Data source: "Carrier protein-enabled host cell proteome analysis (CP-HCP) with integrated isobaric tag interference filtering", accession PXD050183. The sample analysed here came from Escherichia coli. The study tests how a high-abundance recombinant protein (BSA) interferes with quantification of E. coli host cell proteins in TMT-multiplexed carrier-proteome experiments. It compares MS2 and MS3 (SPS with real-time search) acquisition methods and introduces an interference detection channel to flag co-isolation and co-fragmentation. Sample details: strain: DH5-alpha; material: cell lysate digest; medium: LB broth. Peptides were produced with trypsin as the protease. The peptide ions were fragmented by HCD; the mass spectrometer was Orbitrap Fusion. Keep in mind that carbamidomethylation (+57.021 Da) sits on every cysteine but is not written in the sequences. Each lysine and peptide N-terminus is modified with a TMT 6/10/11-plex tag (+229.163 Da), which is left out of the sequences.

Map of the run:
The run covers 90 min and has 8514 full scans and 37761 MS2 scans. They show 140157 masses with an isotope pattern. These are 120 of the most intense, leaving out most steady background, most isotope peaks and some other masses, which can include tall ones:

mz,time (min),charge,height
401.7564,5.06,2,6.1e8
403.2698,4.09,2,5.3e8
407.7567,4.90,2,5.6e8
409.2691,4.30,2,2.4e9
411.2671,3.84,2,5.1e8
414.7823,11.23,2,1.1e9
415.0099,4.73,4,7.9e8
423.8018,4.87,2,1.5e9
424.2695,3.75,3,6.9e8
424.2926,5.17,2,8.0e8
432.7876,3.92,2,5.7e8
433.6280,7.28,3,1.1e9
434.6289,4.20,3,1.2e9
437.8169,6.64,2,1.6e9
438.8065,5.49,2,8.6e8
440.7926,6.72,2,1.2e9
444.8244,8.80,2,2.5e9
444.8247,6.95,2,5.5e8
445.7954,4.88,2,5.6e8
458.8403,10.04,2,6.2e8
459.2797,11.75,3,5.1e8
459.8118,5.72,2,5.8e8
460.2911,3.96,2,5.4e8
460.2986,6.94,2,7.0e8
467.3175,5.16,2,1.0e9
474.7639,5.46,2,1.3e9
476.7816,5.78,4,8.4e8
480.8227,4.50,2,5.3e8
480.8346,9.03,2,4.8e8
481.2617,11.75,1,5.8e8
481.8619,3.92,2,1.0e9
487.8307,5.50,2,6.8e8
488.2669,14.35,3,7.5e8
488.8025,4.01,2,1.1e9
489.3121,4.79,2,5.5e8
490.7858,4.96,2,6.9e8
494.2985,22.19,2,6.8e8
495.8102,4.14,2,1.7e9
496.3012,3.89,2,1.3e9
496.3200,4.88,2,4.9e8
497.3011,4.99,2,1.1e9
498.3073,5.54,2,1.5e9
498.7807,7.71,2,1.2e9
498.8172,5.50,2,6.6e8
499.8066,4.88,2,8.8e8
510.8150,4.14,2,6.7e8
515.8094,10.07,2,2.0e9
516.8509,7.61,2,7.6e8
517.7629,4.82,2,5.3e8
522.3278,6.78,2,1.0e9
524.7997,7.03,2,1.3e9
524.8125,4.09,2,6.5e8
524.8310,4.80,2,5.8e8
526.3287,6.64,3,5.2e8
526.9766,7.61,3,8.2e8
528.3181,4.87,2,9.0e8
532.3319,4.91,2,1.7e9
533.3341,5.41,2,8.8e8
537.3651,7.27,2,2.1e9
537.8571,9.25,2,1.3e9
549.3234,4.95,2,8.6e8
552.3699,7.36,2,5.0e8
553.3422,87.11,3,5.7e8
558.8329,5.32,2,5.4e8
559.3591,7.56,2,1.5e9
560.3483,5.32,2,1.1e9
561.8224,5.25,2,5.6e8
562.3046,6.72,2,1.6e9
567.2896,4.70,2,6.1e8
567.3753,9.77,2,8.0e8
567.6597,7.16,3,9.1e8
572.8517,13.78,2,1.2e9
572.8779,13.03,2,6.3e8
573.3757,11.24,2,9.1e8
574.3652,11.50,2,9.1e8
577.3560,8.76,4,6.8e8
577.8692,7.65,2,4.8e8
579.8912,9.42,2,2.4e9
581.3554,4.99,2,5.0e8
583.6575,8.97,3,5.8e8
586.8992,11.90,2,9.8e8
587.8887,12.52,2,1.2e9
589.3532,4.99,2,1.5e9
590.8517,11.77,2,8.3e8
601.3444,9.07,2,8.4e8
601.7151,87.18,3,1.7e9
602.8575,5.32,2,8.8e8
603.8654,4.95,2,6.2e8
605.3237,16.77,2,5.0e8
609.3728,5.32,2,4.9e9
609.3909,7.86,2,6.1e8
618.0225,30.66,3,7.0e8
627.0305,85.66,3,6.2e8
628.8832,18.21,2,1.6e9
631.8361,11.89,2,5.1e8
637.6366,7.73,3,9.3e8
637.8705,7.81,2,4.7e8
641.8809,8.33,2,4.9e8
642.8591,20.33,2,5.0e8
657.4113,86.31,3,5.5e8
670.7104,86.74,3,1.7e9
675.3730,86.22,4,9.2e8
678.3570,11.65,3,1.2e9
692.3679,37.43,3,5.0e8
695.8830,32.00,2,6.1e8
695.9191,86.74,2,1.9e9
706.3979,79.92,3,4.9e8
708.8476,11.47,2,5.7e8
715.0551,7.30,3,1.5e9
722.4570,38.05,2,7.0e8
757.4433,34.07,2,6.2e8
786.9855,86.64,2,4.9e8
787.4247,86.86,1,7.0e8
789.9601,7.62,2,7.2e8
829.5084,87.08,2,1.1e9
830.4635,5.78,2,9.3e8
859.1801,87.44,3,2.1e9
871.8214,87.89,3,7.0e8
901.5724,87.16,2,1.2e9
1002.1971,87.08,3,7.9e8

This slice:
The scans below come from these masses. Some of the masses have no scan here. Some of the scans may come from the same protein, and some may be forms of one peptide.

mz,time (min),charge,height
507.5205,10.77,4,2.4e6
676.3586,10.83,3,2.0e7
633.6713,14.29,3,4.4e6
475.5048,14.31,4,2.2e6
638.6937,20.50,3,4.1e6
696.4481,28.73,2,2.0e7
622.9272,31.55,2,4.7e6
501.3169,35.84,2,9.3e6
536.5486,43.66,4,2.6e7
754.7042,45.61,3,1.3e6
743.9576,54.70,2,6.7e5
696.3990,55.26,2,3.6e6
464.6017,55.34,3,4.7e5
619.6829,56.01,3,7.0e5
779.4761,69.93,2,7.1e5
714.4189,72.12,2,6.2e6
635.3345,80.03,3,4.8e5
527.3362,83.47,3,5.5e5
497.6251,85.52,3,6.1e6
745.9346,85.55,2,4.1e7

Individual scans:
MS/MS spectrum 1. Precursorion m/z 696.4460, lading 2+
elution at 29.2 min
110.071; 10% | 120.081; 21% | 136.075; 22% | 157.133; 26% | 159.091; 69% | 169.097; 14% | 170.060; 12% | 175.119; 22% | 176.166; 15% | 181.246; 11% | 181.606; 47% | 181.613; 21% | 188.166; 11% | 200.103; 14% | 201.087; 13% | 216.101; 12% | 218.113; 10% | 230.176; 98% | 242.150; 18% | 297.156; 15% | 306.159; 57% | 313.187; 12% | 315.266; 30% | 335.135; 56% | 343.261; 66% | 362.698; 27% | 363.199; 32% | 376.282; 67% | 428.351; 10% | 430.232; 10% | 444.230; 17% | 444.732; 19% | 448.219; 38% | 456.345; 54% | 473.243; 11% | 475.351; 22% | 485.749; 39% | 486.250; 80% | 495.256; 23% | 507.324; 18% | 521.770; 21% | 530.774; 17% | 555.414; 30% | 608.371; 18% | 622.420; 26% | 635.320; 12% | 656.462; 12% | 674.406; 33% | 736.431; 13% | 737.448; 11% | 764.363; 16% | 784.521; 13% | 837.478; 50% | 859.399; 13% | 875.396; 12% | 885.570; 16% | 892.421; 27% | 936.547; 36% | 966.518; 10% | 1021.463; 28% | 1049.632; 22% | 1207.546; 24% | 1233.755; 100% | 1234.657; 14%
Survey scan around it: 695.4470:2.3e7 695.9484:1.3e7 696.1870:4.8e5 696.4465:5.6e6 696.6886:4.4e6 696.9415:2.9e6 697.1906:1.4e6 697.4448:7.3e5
Ions assigned:
y1 +K: 376.282
y2 +M: 507.324
y3 +T: 608.371
y4 +Q: 736.431
y5 +T: 837.478
y6 +V: 936.547
y7 +I: 1049.632
b1 +L: 343.261
b2 +I: 456.345
b3 +V: 555.414
b4 +T: 656.462
b5 +Q: 784.521
b6 +T: 885.570
a1: 315.266
a2: 428.351
VTQT internal: 430.232
Candidates, best first: {"LIVTQTMK": "confident, 99%"}
Protein: Beta-lactoglobulin (LGB, P02754, Bos taurus), a common contaminant

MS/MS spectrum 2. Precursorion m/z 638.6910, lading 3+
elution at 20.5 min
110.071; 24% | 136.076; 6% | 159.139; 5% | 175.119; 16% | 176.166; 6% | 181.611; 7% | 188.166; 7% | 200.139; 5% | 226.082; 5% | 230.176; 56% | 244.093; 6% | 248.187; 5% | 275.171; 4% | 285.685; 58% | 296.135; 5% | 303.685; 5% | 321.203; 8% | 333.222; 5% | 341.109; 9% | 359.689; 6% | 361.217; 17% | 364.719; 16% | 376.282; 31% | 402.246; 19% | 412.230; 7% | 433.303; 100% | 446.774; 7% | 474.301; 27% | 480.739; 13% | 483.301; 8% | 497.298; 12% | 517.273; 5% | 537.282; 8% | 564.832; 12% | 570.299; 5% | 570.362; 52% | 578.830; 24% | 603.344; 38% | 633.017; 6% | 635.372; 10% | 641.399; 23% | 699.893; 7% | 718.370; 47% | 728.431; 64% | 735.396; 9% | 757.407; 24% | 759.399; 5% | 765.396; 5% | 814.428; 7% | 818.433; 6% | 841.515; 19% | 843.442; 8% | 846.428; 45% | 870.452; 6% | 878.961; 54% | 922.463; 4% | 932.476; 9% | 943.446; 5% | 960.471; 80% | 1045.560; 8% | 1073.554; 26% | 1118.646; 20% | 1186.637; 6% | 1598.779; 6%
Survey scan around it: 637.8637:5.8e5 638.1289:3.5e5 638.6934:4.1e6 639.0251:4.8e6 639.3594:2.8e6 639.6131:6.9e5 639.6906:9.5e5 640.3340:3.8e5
Ions assigned:
y1 +K: 376.282
y2 +G: 433.303
y3 +H: 570.362
y3^2: 285.685
y4 +A: 641.399
y4^2: 321.203
y5 +S: 728.431
y5^2: 364.719
y6 +I: 841.515
b1 +M: 361.217
b2 +L: 474.301
b3 +E: 603.344
b4 +D: 718.370
b5 +Q: 846.428
b6 +N: 960.471
b7 +L: 1073.554
b8 +I: 1186.637
b6-NH3: 943.446
a1: 333.222
a5: 818.433
a6: 932.476
a7: 1045.560
p-NH3^3: 633.017
DQ internal: 244.093
imm H: 110.071
Candidates, best first: {"MLEDQNLISAHGK": "confident, 99%"}
Protein: cAMP-activated global transcriptional regulator CRP (crp, P0ACK0)

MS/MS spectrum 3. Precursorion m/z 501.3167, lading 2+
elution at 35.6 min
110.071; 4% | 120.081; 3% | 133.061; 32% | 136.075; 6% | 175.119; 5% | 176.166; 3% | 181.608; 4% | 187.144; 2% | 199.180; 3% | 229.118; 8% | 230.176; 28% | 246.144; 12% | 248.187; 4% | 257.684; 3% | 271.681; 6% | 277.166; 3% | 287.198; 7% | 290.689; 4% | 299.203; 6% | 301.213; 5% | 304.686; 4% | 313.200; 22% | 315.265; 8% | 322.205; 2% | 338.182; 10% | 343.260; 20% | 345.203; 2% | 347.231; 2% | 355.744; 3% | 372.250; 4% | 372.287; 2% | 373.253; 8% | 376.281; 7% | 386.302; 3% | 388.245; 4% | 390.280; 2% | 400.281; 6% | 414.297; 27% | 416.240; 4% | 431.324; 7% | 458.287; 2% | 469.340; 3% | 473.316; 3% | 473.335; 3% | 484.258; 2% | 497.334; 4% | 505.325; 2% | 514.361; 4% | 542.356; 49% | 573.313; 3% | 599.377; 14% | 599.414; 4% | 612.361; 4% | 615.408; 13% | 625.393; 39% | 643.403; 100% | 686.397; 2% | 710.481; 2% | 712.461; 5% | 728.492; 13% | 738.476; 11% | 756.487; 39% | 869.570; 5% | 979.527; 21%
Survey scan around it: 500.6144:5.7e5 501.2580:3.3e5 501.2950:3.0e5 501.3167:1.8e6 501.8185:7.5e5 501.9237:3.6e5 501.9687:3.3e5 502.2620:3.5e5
Ions assigned:
y1 +N: 133.061
y2 +L: 246.144
b1 +I: 343.260
b2 +A: 414.297
b3 +Q: 542.356
b4 +T: 643.403
b5 +L: 756.487
b6 +L: 869.570
y2-NH3: 229.118
b4-H2O: 625.393
b5-H2O: 738.476
a1: 315.265
a2: 386.302
a3: 514.361
a4: 615.408
a5: 728.492
Candidates, best first: {"IAQTLLN": "confident, 99%"}
Protein: cAMP-activated global transcriptional regulator CRP (crp, P0ACK0)

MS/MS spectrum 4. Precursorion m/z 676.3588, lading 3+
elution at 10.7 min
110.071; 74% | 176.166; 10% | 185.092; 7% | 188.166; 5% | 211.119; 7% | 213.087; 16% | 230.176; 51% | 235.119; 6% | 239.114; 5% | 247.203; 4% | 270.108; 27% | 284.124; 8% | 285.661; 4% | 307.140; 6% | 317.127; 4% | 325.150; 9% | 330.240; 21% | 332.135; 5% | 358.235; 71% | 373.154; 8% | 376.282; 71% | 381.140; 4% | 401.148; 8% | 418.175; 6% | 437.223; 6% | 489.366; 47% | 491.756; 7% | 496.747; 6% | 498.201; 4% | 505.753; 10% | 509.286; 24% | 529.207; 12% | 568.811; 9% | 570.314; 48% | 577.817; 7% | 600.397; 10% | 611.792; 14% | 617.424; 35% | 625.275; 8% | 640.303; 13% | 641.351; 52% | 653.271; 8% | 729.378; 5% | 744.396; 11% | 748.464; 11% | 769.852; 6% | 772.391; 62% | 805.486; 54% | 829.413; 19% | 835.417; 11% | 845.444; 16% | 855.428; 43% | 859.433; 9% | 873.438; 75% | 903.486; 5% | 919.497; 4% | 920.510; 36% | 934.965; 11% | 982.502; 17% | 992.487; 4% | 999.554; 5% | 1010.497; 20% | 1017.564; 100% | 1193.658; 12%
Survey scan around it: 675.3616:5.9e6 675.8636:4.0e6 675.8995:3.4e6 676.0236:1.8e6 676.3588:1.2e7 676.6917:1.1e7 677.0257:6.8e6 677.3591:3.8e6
Ions assigned:
y1 +K: 376.282
y2 +I: 489.366
y3 +Q: 617.424
y4 +M: 748.464
y5 +G: 805.486
y6 +D: 920.510
y7 +P: 1017.564
y7^2: 509.286
y8^2 +H: 577.817
y11^2 +AMT: 729.378
y13^2 +PD: 835.417
b1 +Q: 358.235
b3 +PD: 570.314
b4 +A: 641.351
b5 +M: 772.391
b6 +T: 873.438
b7 +H: 1010.497
b7^2: 505.753
b9^2 +PD: 611.792
b10^2 +G: 640.303
b12^2 +MQ: 769.852
y3-NH3: 600.397
y6-NH3: 903.486
y7-H2O: 999.554
y8-H2O^2: 568.811
b6-H2O: 855.428
b7-H2O: 992.487
b7-H2O^2: 496.747
a1: 330.240
a5: 744.396
a6: 845.444
a7: 982.502
PD-CO internal: 185.092
TH-CO internal: 211.119
PD internal: 213.087
HP internal: 235.119
TH internal: 239.114
PDG internal: 270.108
PDA internal: 284.124
GMQ internal: 317.127
PDGM internal: 401.148
PDGMQ internal: 529.207
PDAMTH internal: 653.271
imm H: 110.071
Candidates, best first: {"QPDAMTHPDGMQIK": "confident, 99%"}
Protein: cAMP-activated global transcriptional regulator CRP (crp, P0ACK0)

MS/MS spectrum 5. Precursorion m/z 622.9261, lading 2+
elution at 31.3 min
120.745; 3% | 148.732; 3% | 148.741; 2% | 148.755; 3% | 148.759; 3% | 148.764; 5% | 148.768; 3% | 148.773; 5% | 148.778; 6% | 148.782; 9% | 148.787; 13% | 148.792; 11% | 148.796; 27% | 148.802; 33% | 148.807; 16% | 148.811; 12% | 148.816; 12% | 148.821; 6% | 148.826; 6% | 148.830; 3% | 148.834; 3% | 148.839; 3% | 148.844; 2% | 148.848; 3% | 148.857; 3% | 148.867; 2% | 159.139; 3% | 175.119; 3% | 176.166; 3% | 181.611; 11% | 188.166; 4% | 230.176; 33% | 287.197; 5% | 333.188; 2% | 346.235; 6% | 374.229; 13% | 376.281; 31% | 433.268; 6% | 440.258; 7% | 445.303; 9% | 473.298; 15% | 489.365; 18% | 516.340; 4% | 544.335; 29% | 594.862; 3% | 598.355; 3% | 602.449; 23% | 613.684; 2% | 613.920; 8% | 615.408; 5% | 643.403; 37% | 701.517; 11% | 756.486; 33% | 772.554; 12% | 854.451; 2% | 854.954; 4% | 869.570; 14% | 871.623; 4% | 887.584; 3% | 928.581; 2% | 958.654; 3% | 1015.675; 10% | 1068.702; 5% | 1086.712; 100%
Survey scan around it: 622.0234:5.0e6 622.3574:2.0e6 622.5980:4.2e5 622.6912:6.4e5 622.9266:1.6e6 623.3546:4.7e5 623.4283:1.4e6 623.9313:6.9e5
Ions assigned:
y1 +K: 376.281
y2 +I: 489.365
y3 +L: 602.449
y4 +V: 701.517
y5 +A: 772.554
y6 +V: 871.623
y7 +S: 958.654
b1 +G: 287.197
b2 +S: 374.229
b3 +V: 473.298
b4 +A: 544.335
b5 +V: 643.403
b6 +L: 756.486
b7 +I: 869.570
a2: 346.235
a3: 445.303
a4: 516.340
a5: 615.408
p-H2O^2: 613.920
Candidates, best first: {"GSVAVLIK": "confident, 99%"}
Protein: cAMP-activated global transcriptional regulator CRP (crp, P0ACK0)

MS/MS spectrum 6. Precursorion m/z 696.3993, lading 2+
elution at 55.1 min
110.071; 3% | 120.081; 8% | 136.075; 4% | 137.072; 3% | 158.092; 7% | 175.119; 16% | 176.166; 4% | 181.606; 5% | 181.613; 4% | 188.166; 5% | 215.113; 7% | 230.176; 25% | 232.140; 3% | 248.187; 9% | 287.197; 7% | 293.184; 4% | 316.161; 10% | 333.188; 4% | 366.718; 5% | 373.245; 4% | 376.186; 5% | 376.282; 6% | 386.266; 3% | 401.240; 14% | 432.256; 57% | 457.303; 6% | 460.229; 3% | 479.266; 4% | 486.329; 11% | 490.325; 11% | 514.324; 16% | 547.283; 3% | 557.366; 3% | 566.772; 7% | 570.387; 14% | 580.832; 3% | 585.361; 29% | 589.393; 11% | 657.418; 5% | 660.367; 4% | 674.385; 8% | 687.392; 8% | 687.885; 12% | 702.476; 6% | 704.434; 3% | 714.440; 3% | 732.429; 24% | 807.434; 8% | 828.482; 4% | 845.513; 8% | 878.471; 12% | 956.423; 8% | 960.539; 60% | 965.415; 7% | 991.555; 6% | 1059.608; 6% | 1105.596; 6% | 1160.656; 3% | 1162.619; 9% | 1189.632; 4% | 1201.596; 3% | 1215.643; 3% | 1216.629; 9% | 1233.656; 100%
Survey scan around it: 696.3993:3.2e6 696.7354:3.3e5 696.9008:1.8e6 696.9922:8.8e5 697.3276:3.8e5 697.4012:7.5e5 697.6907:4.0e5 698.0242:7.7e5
Ions assigned:
y1 +R: 175.119
y2 +G: 232.140
y3 +T: 333.188
y4 +V: 432.256
y5 +D: 547.283
y6 +L: 660.367
y7 +F: 807.434
y8 +A: 878.471
y9 +L: 991.555
y10 +N: 1105.596
b2 +GN: 401.240
b3 +L: 514.324
b4 +A: 585.361
b5 +F: 732.429
b6 +L: 845.513
b7 +D: 960.539
b8 +V: 1059.608
b9 +T: 1160.656
y1-NH3: 158.092
y2-NH3: 215.113
y3-NH3: 316.161
b6-NH3: 828.482
a2: 373.245
a3: 486.329
a5: 704.434
p-H2O^2: 687.392
p-NH3^2: 687.885
FLD internal: 376.186
imm F: 120.081
Candidates, best first: {"GNLAFLDVTGR": "confident, 99%"}
Protein: cAMP-activated global transcriptional regulator CRP (crp, P0ACK0)

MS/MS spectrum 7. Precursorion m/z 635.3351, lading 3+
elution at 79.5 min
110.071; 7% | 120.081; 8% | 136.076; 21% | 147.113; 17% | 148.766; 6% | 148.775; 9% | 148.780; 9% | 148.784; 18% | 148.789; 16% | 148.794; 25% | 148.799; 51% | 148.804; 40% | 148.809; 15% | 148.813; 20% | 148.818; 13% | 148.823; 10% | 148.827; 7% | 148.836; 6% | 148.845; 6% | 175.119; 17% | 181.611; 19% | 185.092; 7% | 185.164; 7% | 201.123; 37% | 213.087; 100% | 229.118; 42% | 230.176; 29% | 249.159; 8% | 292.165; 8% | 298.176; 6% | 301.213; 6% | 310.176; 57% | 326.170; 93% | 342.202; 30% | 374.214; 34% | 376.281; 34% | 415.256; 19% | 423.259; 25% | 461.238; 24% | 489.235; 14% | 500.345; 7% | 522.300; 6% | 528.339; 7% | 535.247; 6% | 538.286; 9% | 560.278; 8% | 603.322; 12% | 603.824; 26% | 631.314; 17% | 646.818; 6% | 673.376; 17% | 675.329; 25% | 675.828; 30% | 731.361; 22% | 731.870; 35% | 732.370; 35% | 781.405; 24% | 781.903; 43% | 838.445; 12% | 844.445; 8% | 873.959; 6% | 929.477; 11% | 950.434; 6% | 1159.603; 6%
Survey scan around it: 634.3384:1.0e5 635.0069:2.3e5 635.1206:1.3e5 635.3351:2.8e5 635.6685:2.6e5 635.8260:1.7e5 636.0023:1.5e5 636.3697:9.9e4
Ions assigned:
y1 +R: 175.119
y8: 950.434
b5: 673.376
imm F: 120.081
imm Y: 136.076
Candidates, best first: {"IASGDLPASSYSFGFR": "possible, 60%"}
Protein: Protein YnjB (ynjB, P76223), if the peptide is right

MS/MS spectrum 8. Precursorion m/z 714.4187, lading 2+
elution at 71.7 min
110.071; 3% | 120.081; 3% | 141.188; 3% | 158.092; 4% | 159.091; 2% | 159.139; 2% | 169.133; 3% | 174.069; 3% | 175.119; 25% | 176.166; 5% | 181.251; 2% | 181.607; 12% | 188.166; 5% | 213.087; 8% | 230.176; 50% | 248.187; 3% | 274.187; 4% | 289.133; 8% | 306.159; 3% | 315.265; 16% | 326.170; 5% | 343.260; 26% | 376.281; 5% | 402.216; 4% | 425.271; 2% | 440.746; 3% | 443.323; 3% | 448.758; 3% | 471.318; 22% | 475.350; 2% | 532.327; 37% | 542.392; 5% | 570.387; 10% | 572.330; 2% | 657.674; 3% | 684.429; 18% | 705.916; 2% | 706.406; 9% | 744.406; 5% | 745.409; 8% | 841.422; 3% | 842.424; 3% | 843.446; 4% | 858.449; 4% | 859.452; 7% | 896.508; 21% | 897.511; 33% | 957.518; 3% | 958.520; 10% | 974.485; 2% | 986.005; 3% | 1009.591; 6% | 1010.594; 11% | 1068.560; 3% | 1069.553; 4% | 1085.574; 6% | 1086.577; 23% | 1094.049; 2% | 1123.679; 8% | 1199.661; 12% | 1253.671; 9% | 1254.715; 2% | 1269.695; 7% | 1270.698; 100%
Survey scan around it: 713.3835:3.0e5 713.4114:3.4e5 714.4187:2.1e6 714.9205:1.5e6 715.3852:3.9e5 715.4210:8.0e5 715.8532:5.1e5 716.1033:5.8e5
Ions assigned:
y1 +R: 175.119
y2 +M: 306.159
y4 +IL: 532.327
y6 +PD: 744.406
y7 +N: 858.449
y8 +V: 957.518
y9 +Q: 1085.574
b1 +I: 343.260
b2 +Q: 471.318
b3 +V: 570.387
b4 +N: 684.429
b6 +PD: 896.508
b7 +I: 1009.591
y1-NH3: 158.092
y2-NH3: 289.133
y3-NH3: 402.216
y7-NH3: 841.422
y9-NH3: 1068.560
a1: 315.265
a2: 443.323
a3: 542.392
PDI internal: 326.170
Candidates, best first: {"IQVNPDILMR": "confident, 99%"}
Protein: cAMP-activated global transcriptional regulator CRP (crp, P0ACK0)

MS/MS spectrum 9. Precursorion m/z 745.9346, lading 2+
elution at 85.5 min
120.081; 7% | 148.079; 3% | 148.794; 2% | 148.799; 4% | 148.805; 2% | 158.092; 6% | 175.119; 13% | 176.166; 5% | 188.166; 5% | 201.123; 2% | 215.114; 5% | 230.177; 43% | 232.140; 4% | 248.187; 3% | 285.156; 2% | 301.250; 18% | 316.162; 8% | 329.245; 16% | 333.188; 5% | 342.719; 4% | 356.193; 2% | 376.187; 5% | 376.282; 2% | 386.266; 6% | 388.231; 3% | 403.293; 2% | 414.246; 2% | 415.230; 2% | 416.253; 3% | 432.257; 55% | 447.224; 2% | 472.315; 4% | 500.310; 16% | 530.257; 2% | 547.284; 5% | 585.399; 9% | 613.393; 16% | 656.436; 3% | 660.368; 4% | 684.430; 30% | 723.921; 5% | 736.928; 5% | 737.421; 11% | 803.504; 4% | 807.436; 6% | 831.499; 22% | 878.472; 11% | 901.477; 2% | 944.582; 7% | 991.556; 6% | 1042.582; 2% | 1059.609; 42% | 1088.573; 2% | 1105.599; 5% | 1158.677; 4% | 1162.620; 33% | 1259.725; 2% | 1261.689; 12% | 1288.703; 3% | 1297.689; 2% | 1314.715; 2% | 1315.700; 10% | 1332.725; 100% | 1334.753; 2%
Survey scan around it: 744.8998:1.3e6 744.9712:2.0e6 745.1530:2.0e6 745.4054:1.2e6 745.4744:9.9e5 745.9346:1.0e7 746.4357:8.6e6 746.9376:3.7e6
Relative to scan 6, the neutral mass is about 99.07 Da heavier. Recurring here: scan 6's y3, y4, y5, y6, y7, y8, y9 and y10. Shifted by that mass: scan 6's b2 to 500.310 (b3 here), b3 to 613.393 (b4 here), b4 to 684.430 (b5 here), b5 to 831.499 (b6 here), b6 to 944.582 (b7 here).
Ions assigned:
y1 +R: 175.119
y2 +G: 232.140
y3 +T: 333.188
y4 +V: 432.257
y5 +D: 547.284
y6 +L: 660.368
y7 +F: 807.436
y8 +A: 878.472
y9 +L: 991.556
y10 +N: 1105.599
y11 +G: 1162.620
b2 +VG: 386.266
b3 +N: 500.310
b4 +L: 613.393
b5 +A: 684.430
b6 +F: 831.499
b7 +L: 944.582
b8 +D: 1059.609
b9 +V: 1158.677
b10 +T: 1259.725
y1-NH3: 158.092
y2-NH3: 215.114
y3-NH3: 316.162
y4-H2O: 414.246
y4-NH3: 415.230
y5-NH3: 530.257
y10-NH3: 1088.573
b8-NH3: 1042.582
a3: 472.315
a6: 803.504
p-H2O^2: 736.928
p-NH3^2: 737.421
VT internal: 201.123
GNL internal: 285.156
GNLA internal: 356.193
FLD internal: 376.187
AFLD internal: 447.224
imm F: 120.081
Candidates, best first: {"VGNLAFLDVTGR": "confident, 99%"}
Protein: cAMP-activated global transcriptional regulator CRP (crp, P0ACK0)

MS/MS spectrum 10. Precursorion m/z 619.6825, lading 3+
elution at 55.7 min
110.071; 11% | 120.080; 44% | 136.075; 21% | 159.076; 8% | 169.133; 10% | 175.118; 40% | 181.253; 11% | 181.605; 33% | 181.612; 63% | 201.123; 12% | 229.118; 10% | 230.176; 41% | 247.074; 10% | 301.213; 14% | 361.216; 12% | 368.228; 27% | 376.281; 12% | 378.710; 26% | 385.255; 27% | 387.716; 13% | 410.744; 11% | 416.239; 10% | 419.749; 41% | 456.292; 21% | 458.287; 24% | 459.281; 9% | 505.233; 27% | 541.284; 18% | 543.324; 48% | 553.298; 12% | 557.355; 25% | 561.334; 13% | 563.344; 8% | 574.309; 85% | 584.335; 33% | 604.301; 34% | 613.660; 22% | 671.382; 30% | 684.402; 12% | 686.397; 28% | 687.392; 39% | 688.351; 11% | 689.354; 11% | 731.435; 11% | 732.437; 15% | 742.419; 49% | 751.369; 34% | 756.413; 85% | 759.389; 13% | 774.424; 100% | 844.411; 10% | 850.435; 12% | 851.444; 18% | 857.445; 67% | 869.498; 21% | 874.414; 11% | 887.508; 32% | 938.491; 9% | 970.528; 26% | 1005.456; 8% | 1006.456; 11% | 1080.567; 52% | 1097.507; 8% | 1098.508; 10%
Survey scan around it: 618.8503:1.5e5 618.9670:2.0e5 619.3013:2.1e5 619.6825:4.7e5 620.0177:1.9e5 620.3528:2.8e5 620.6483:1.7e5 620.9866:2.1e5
Ions assigned:
y1 +R: 175.118
y3 +PL: 385.255
y4 +A: 456.292
y5 +S: 543.324
y6 +Q: 671.382
y7 +A: 742.419
y8 +D: 857.445
y9 +L: 970.528
b3 +AAS: 459.281
b4 +D: 574.309
b5 +I: 687.392
b6 +S: 774.424
b7 +L: 887.508
y3-NH3: 368.228
b6-H2O: 756.413
b7-H2O: 869.498
AS internal: 159.076
IS internal: 201.123
DI internal: 229.118
Candidates, best first: {"AASDISLLDAQSAPLR": "confident, 99%"}
Protein: Beta-lactoglobulin (LGB, P02754, Bos taurus), a common contaminant

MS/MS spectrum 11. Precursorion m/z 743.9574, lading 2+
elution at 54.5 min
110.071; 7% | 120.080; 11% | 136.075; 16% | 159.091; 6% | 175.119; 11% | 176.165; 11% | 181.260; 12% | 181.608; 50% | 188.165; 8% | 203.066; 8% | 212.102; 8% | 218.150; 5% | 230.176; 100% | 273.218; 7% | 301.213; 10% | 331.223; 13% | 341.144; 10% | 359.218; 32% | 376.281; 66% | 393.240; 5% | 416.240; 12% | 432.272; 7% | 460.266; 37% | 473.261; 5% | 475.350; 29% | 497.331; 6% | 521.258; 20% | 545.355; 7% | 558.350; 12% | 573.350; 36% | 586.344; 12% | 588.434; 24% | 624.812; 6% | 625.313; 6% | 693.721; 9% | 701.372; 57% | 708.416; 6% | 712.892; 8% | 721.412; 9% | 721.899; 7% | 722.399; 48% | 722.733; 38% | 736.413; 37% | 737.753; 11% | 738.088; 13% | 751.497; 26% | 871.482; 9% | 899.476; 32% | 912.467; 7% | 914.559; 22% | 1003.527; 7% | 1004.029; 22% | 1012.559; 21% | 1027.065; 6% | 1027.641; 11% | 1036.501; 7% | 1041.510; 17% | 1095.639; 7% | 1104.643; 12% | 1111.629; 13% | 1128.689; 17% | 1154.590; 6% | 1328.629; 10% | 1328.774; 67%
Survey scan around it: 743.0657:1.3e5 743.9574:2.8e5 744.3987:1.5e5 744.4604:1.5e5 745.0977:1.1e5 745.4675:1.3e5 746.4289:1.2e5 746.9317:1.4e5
Ions assigned:
y1 +K: 376.281
y2 +V: 475.350
y3 +I: 588.434
y4 +Y: 751.497
y5 +Y: 914.559
y6 +L: 1027.641
y7 +T: 1128.689
b1 +E: 359.218
b2 +T: 460.266
b3 +L: 573.350
b4 +Y: 736.413
b5 +Y: 899.476
b6 +I: 1012.559
b7 +V: 1111.629
a1: 331.223
a2: 432.272
a3: 545.355
a4: 708.416
a5: 871.482
imm Y: 136.075
Candidates, best first: {"ETLYYIVK": "confident, 99%"}
Protein: cAMP-activated global transcriptional regulator CRP (crp, P0ACK0)

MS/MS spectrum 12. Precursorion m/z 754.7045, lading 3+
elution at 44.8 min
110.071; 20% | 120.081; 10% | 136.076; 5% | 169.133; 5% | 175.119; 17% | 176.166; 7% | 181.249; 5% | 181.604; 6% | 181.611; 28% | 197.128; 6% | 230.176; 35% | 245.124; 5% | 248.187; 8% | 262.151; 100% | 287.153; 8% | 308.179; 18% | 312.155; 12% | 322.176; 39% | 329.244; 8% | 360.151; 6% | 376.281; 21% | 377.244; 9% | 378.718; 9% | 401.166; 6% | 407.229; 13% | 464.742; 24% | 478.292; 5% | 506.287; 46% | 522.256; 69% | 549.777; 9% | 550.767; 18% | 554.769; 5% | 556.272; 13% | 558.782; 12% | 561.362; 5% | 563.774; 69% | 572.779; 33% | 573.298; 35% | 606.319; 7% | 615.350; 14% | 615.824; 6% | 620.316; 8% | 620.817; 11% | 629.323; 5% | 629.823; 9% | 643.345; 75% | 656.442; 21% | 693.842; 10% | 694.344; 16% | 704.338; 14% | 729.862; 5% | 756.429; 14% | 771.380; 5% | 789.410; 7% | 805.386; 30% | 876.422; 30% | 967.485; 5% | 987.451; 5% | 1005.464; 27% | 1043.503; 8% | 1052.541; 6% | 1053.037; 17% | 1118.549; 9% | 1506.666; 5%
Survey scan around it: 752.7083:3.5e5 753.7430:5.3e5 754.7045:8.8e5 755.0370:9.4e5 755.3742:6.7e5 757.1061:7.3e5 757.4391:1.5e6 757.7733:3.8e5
Ions assigned:
y1 +R: 175.119
y2 +S: 262.151
y5 +PVD: 573.298
y5^2: 287.153
y6 +M: 704.338
y7 +T: 805.386
y8 +A: 876.422
y9 +E: 1005.464
y10 +L: 1118.549
y14: 1506.666
b1 +F: 377.244
b2 +E: 506.287
b3 +H: 643.345
b3^2: 322.176
b4 +I: 756.429
b4^2: 378.718
b5^2 +G: 407.229
b6^2 +D: 464.742
b7 +D: 1043.503
b7^2: 522.256
b8^2 +T: 572.779
b9^2 +L: 629.323
b10^2 +E: 693.842
y2-NH3: 245.124
y3-NH3: 360.151
y5-NH3: 556.272
y9-H2O: 987.451
y10-H2O^2: 550.767
b8-H2O^2: 563.774
b9-H2O^2: 620.316
a2: 478.292
a3: 615.350
PV-CO internal: 169.133
PV internal: 197.128
PVD internal: 312.155
IGDD internal: 401.166
imm H: 110.071
imm F: 120.081
b9-H2O^2 M+1: 620.817
b10^2 M+1: 694.344
Candidates, best first: {"FEHIGDDTLEATMPVDSR": "confident, 99%"}
Protein: 1,4-dihydroxy-2-naphthoyl-CoA hydrolase (menI, P77781)

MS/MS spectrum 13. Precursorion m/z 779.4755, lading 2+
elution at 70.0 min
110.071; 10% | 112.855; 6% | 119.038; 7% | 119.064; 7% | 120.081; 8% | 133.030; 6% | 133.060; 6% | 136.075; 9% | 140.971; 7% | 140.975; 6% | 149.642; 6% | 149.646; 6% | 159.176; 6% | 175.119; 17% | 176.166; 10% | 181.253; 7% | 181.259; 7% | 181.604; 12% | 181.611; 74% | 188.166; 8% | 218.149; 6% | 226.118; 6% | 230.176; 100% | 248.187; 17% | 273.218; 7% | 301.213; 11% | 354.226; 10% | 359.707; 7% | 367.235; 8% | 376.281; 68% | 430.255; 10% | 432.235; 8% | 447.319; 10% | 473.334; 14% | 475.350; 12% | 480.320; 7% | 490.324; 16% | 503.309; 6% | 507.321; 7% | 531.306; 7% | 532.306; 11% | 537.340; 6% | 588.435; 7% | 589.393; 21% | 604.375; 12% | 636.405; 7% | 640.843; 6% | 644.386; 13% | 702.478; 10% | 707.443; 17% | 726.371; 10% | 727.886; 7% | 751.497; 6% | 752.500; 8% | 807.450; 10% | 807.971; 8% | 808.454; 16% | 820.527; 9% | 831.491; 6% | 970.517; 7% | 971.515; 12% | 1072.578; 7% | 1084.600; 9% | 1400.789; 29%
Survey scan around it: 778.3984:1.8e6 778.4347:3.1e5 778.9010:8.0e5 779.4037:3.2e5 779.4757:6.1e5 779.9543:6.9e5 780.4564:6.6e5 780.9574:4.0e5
Compared with scan 11, this peptide measures about 71.04 Da heavier. The peaks in common include that scan's y1, y2, y3 and y4. Shifted by that mass: scan 11's b1 to 430.255 (b2 here), b2 to 531.306 (b3 here), b3 to 644.386 (b4 here), b4 to 807.450 (b5 here), b5 to 970.517 (b6 here).
Ions assigned:
y1 +K: 376.281
y2 +V: 475.350
y3 +I: 588.435
y4 +Y: 751.497
b1 +A: 301.213
b2 +E: 430.255
b3 +T: 531.306
b4 +L: 644.386
b5 +Y: 807.450
b6 +Y: 970.517
a1: 273.218
a3: 503.309
imm Y: 136.075
Candidates, best first: {"AETLYYIVK": "confident, 99%"}
Protein: cAMP-activated global transcriptional regulator CRP (crp, P0ACK0)

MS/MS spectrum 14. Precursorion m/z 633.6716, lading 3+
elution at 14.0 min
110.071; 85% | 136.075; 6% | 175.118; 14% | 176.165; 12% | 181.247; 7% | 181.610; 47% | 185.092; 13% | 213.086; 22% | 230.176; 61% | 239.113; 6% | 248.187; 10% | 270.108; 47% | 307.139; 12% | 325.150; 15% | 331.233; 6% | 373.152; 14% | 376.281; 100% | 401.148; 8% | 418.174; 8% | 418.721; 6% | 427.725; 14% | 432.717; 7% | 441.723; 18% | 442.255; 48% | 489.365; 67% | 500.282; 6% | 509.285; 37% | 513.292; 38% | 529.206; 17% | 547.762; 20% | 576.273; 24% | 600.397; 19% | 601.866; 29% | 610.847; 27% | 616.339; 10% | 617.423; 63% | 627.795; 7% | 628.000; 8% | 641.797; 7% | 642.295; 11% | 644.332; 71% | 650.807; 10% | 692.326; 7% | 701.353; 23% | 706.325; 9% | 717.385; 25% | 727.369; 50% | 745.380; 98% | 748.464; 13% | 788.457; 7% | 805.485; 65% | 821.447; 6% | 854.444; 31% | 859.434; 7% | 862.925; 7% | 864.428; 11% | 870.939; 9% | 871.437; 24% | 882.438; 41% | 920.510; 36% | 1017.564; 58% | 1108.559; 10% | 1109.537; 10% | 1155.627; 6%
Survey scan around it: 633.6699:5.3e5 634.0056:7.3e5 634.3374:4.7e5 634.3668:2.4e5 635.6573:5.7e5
Compared with scan 4, the neutral mass is about 128.06 Da lighter. The peaks in common include scan 4's y1, y2, y3, y4, y5, y6, y7 and y7^2. Moved by the same mass: that scan's b3 to 442.255 (b2 here), b4 to 513.292 (b3 here), b5 to 644.332 (b4 here), b6 to 745.380 (b5 here), b7 to 882.438 (b6 here).
Ions assigned:
y1 +K: 376.281
y2 +I: 489.365
y3 +Q: 617.423
y4 +M: 748.464
y5 +G: 805.485
y6 +D: 920.510
y7 +P: 1017.564
y7^2: 509.285
b2 +PD: 442.255
b3 +A: 513.292
b4 +M: 644.332
b5 +T: 745.380
b6 +H: 882.438
b6^2: 441.723
b8^2 +PD: 547.762
b9^2 +G: 576.273
b10^2 +M: 641.797
y3-NH3: 600.397
y5-NH3: 788.457
y7-H2O^2: 500.282
b5-H2O: 727.369
b6-H2O: 864.428
b6-H2O^2: 432.717
a4: 616.339
a5: 717.385
a6: 854.444
p-NH3^3: 628.000
PD-CO internal: 185.092
PD internal: 213.086
PDG internal: 270.108
PDGMQI internal: 642.295
imm H: 110.071
Candidates, best first: {"PDAMTHPDGMQIK": "confident, 99%"}
Protein: cAMP-activated global transcriptional regulator CRP (crp, P0ACK0)

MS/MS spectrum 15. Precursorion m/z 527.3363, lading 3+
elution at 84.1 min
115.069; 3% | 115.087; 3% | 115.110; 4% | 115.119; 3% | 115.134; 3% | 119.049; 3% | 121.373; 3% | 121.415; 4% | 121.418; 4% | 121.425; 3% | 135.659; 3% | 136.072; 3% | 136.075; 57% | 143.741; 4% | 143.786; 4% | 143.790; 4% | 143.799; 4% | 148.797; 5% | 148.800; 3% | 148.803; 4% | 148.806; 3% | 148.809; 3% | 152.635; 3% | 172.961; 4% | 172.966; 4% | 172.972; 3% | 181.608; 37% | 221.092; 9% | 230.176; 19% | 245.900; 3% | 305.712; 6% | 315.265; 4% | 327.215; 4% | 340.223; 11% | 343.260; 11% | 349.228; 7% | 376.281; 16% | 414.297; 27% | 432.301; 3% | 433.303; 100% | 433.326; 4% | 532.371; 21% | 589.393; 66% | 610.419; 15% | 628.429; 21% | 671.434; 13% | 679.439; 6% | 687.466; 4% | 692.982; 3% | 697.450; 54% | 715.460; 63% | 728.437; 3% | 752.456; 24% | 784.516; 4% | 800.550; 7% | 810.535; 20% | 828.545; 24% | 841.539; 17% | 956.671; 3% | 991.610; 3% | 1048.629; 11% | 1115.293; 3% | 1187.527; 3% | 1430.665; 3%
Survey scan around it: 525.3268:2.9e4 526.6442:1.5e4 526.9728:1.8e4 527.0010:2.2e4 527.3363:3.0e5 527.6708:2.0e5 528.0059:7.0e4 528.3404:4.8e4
Ions assigned: -
Candidates, best first: unidentified

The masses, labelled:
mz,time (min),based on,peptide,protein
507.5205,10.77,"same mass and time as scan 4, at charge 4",QPDAMTHPDGMQIK,crp
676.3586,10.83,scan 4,QPDAMTHPDGMQIK,crp
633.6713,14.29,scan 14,PDAMTHPDGMQIK,crp
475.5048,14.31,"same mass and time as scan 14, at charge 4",PDAMTHPDGMQIK,crp
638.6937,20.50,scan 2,MLEDQNLISAHGK,crp
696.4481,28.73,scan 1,LIVTQTMK,"LGB of Bos taurus, a contaminant"
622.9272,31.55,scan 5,GSVAVLIK,crp
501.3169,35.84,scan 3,IAQTLLN,crp
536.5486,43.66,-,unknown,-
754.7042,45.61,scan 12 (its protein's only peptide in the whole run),FEHIGDDTLEATMPVDSR,menI (rests on one peptide)
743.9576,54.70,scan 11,ETLYYIVK,crp
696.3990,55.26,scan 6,GNLAFLDVTGR,crp
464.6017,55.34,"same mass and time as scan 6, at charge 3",GNLAFLDVTGR,crp
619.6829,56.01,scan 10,AASDISLLDAQSAPLR,"LGB of Bos taurus, a contaminant"
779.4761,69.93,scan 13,AETLYYIVK,crp
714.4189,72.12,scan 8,IQVNPDILMR,crp
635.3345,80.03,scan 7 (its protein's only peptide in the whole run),IASGDLPASSYSFGFR (uncertain),"ynjB, if the peptide is right (rests on one peptide)"
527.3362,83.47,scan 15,unknown,-
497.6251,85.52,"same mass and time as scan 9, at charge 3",VGNLAFLDVTGR,crp
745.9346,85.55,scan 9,VGNLAFLDVTGR,crp

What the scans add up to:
- Scans 1 and 10: 2 peptides of Beta-lactoglobulin (LGB, P02754, Bos taurus), a common contaminant. These scans cover residues 17-24 and 41-56 of its 178 residues.
- Scans 2, 3, 4, 5, 6, 8, 9, 11, 13 and 14: 10 peptides of cAMP-activated global transcriptional regulator CRP (crp, P0ACK0). These scans cover residues 37-53, 107-116, 132-150, 154-167 and 190-202 of its 210 residues.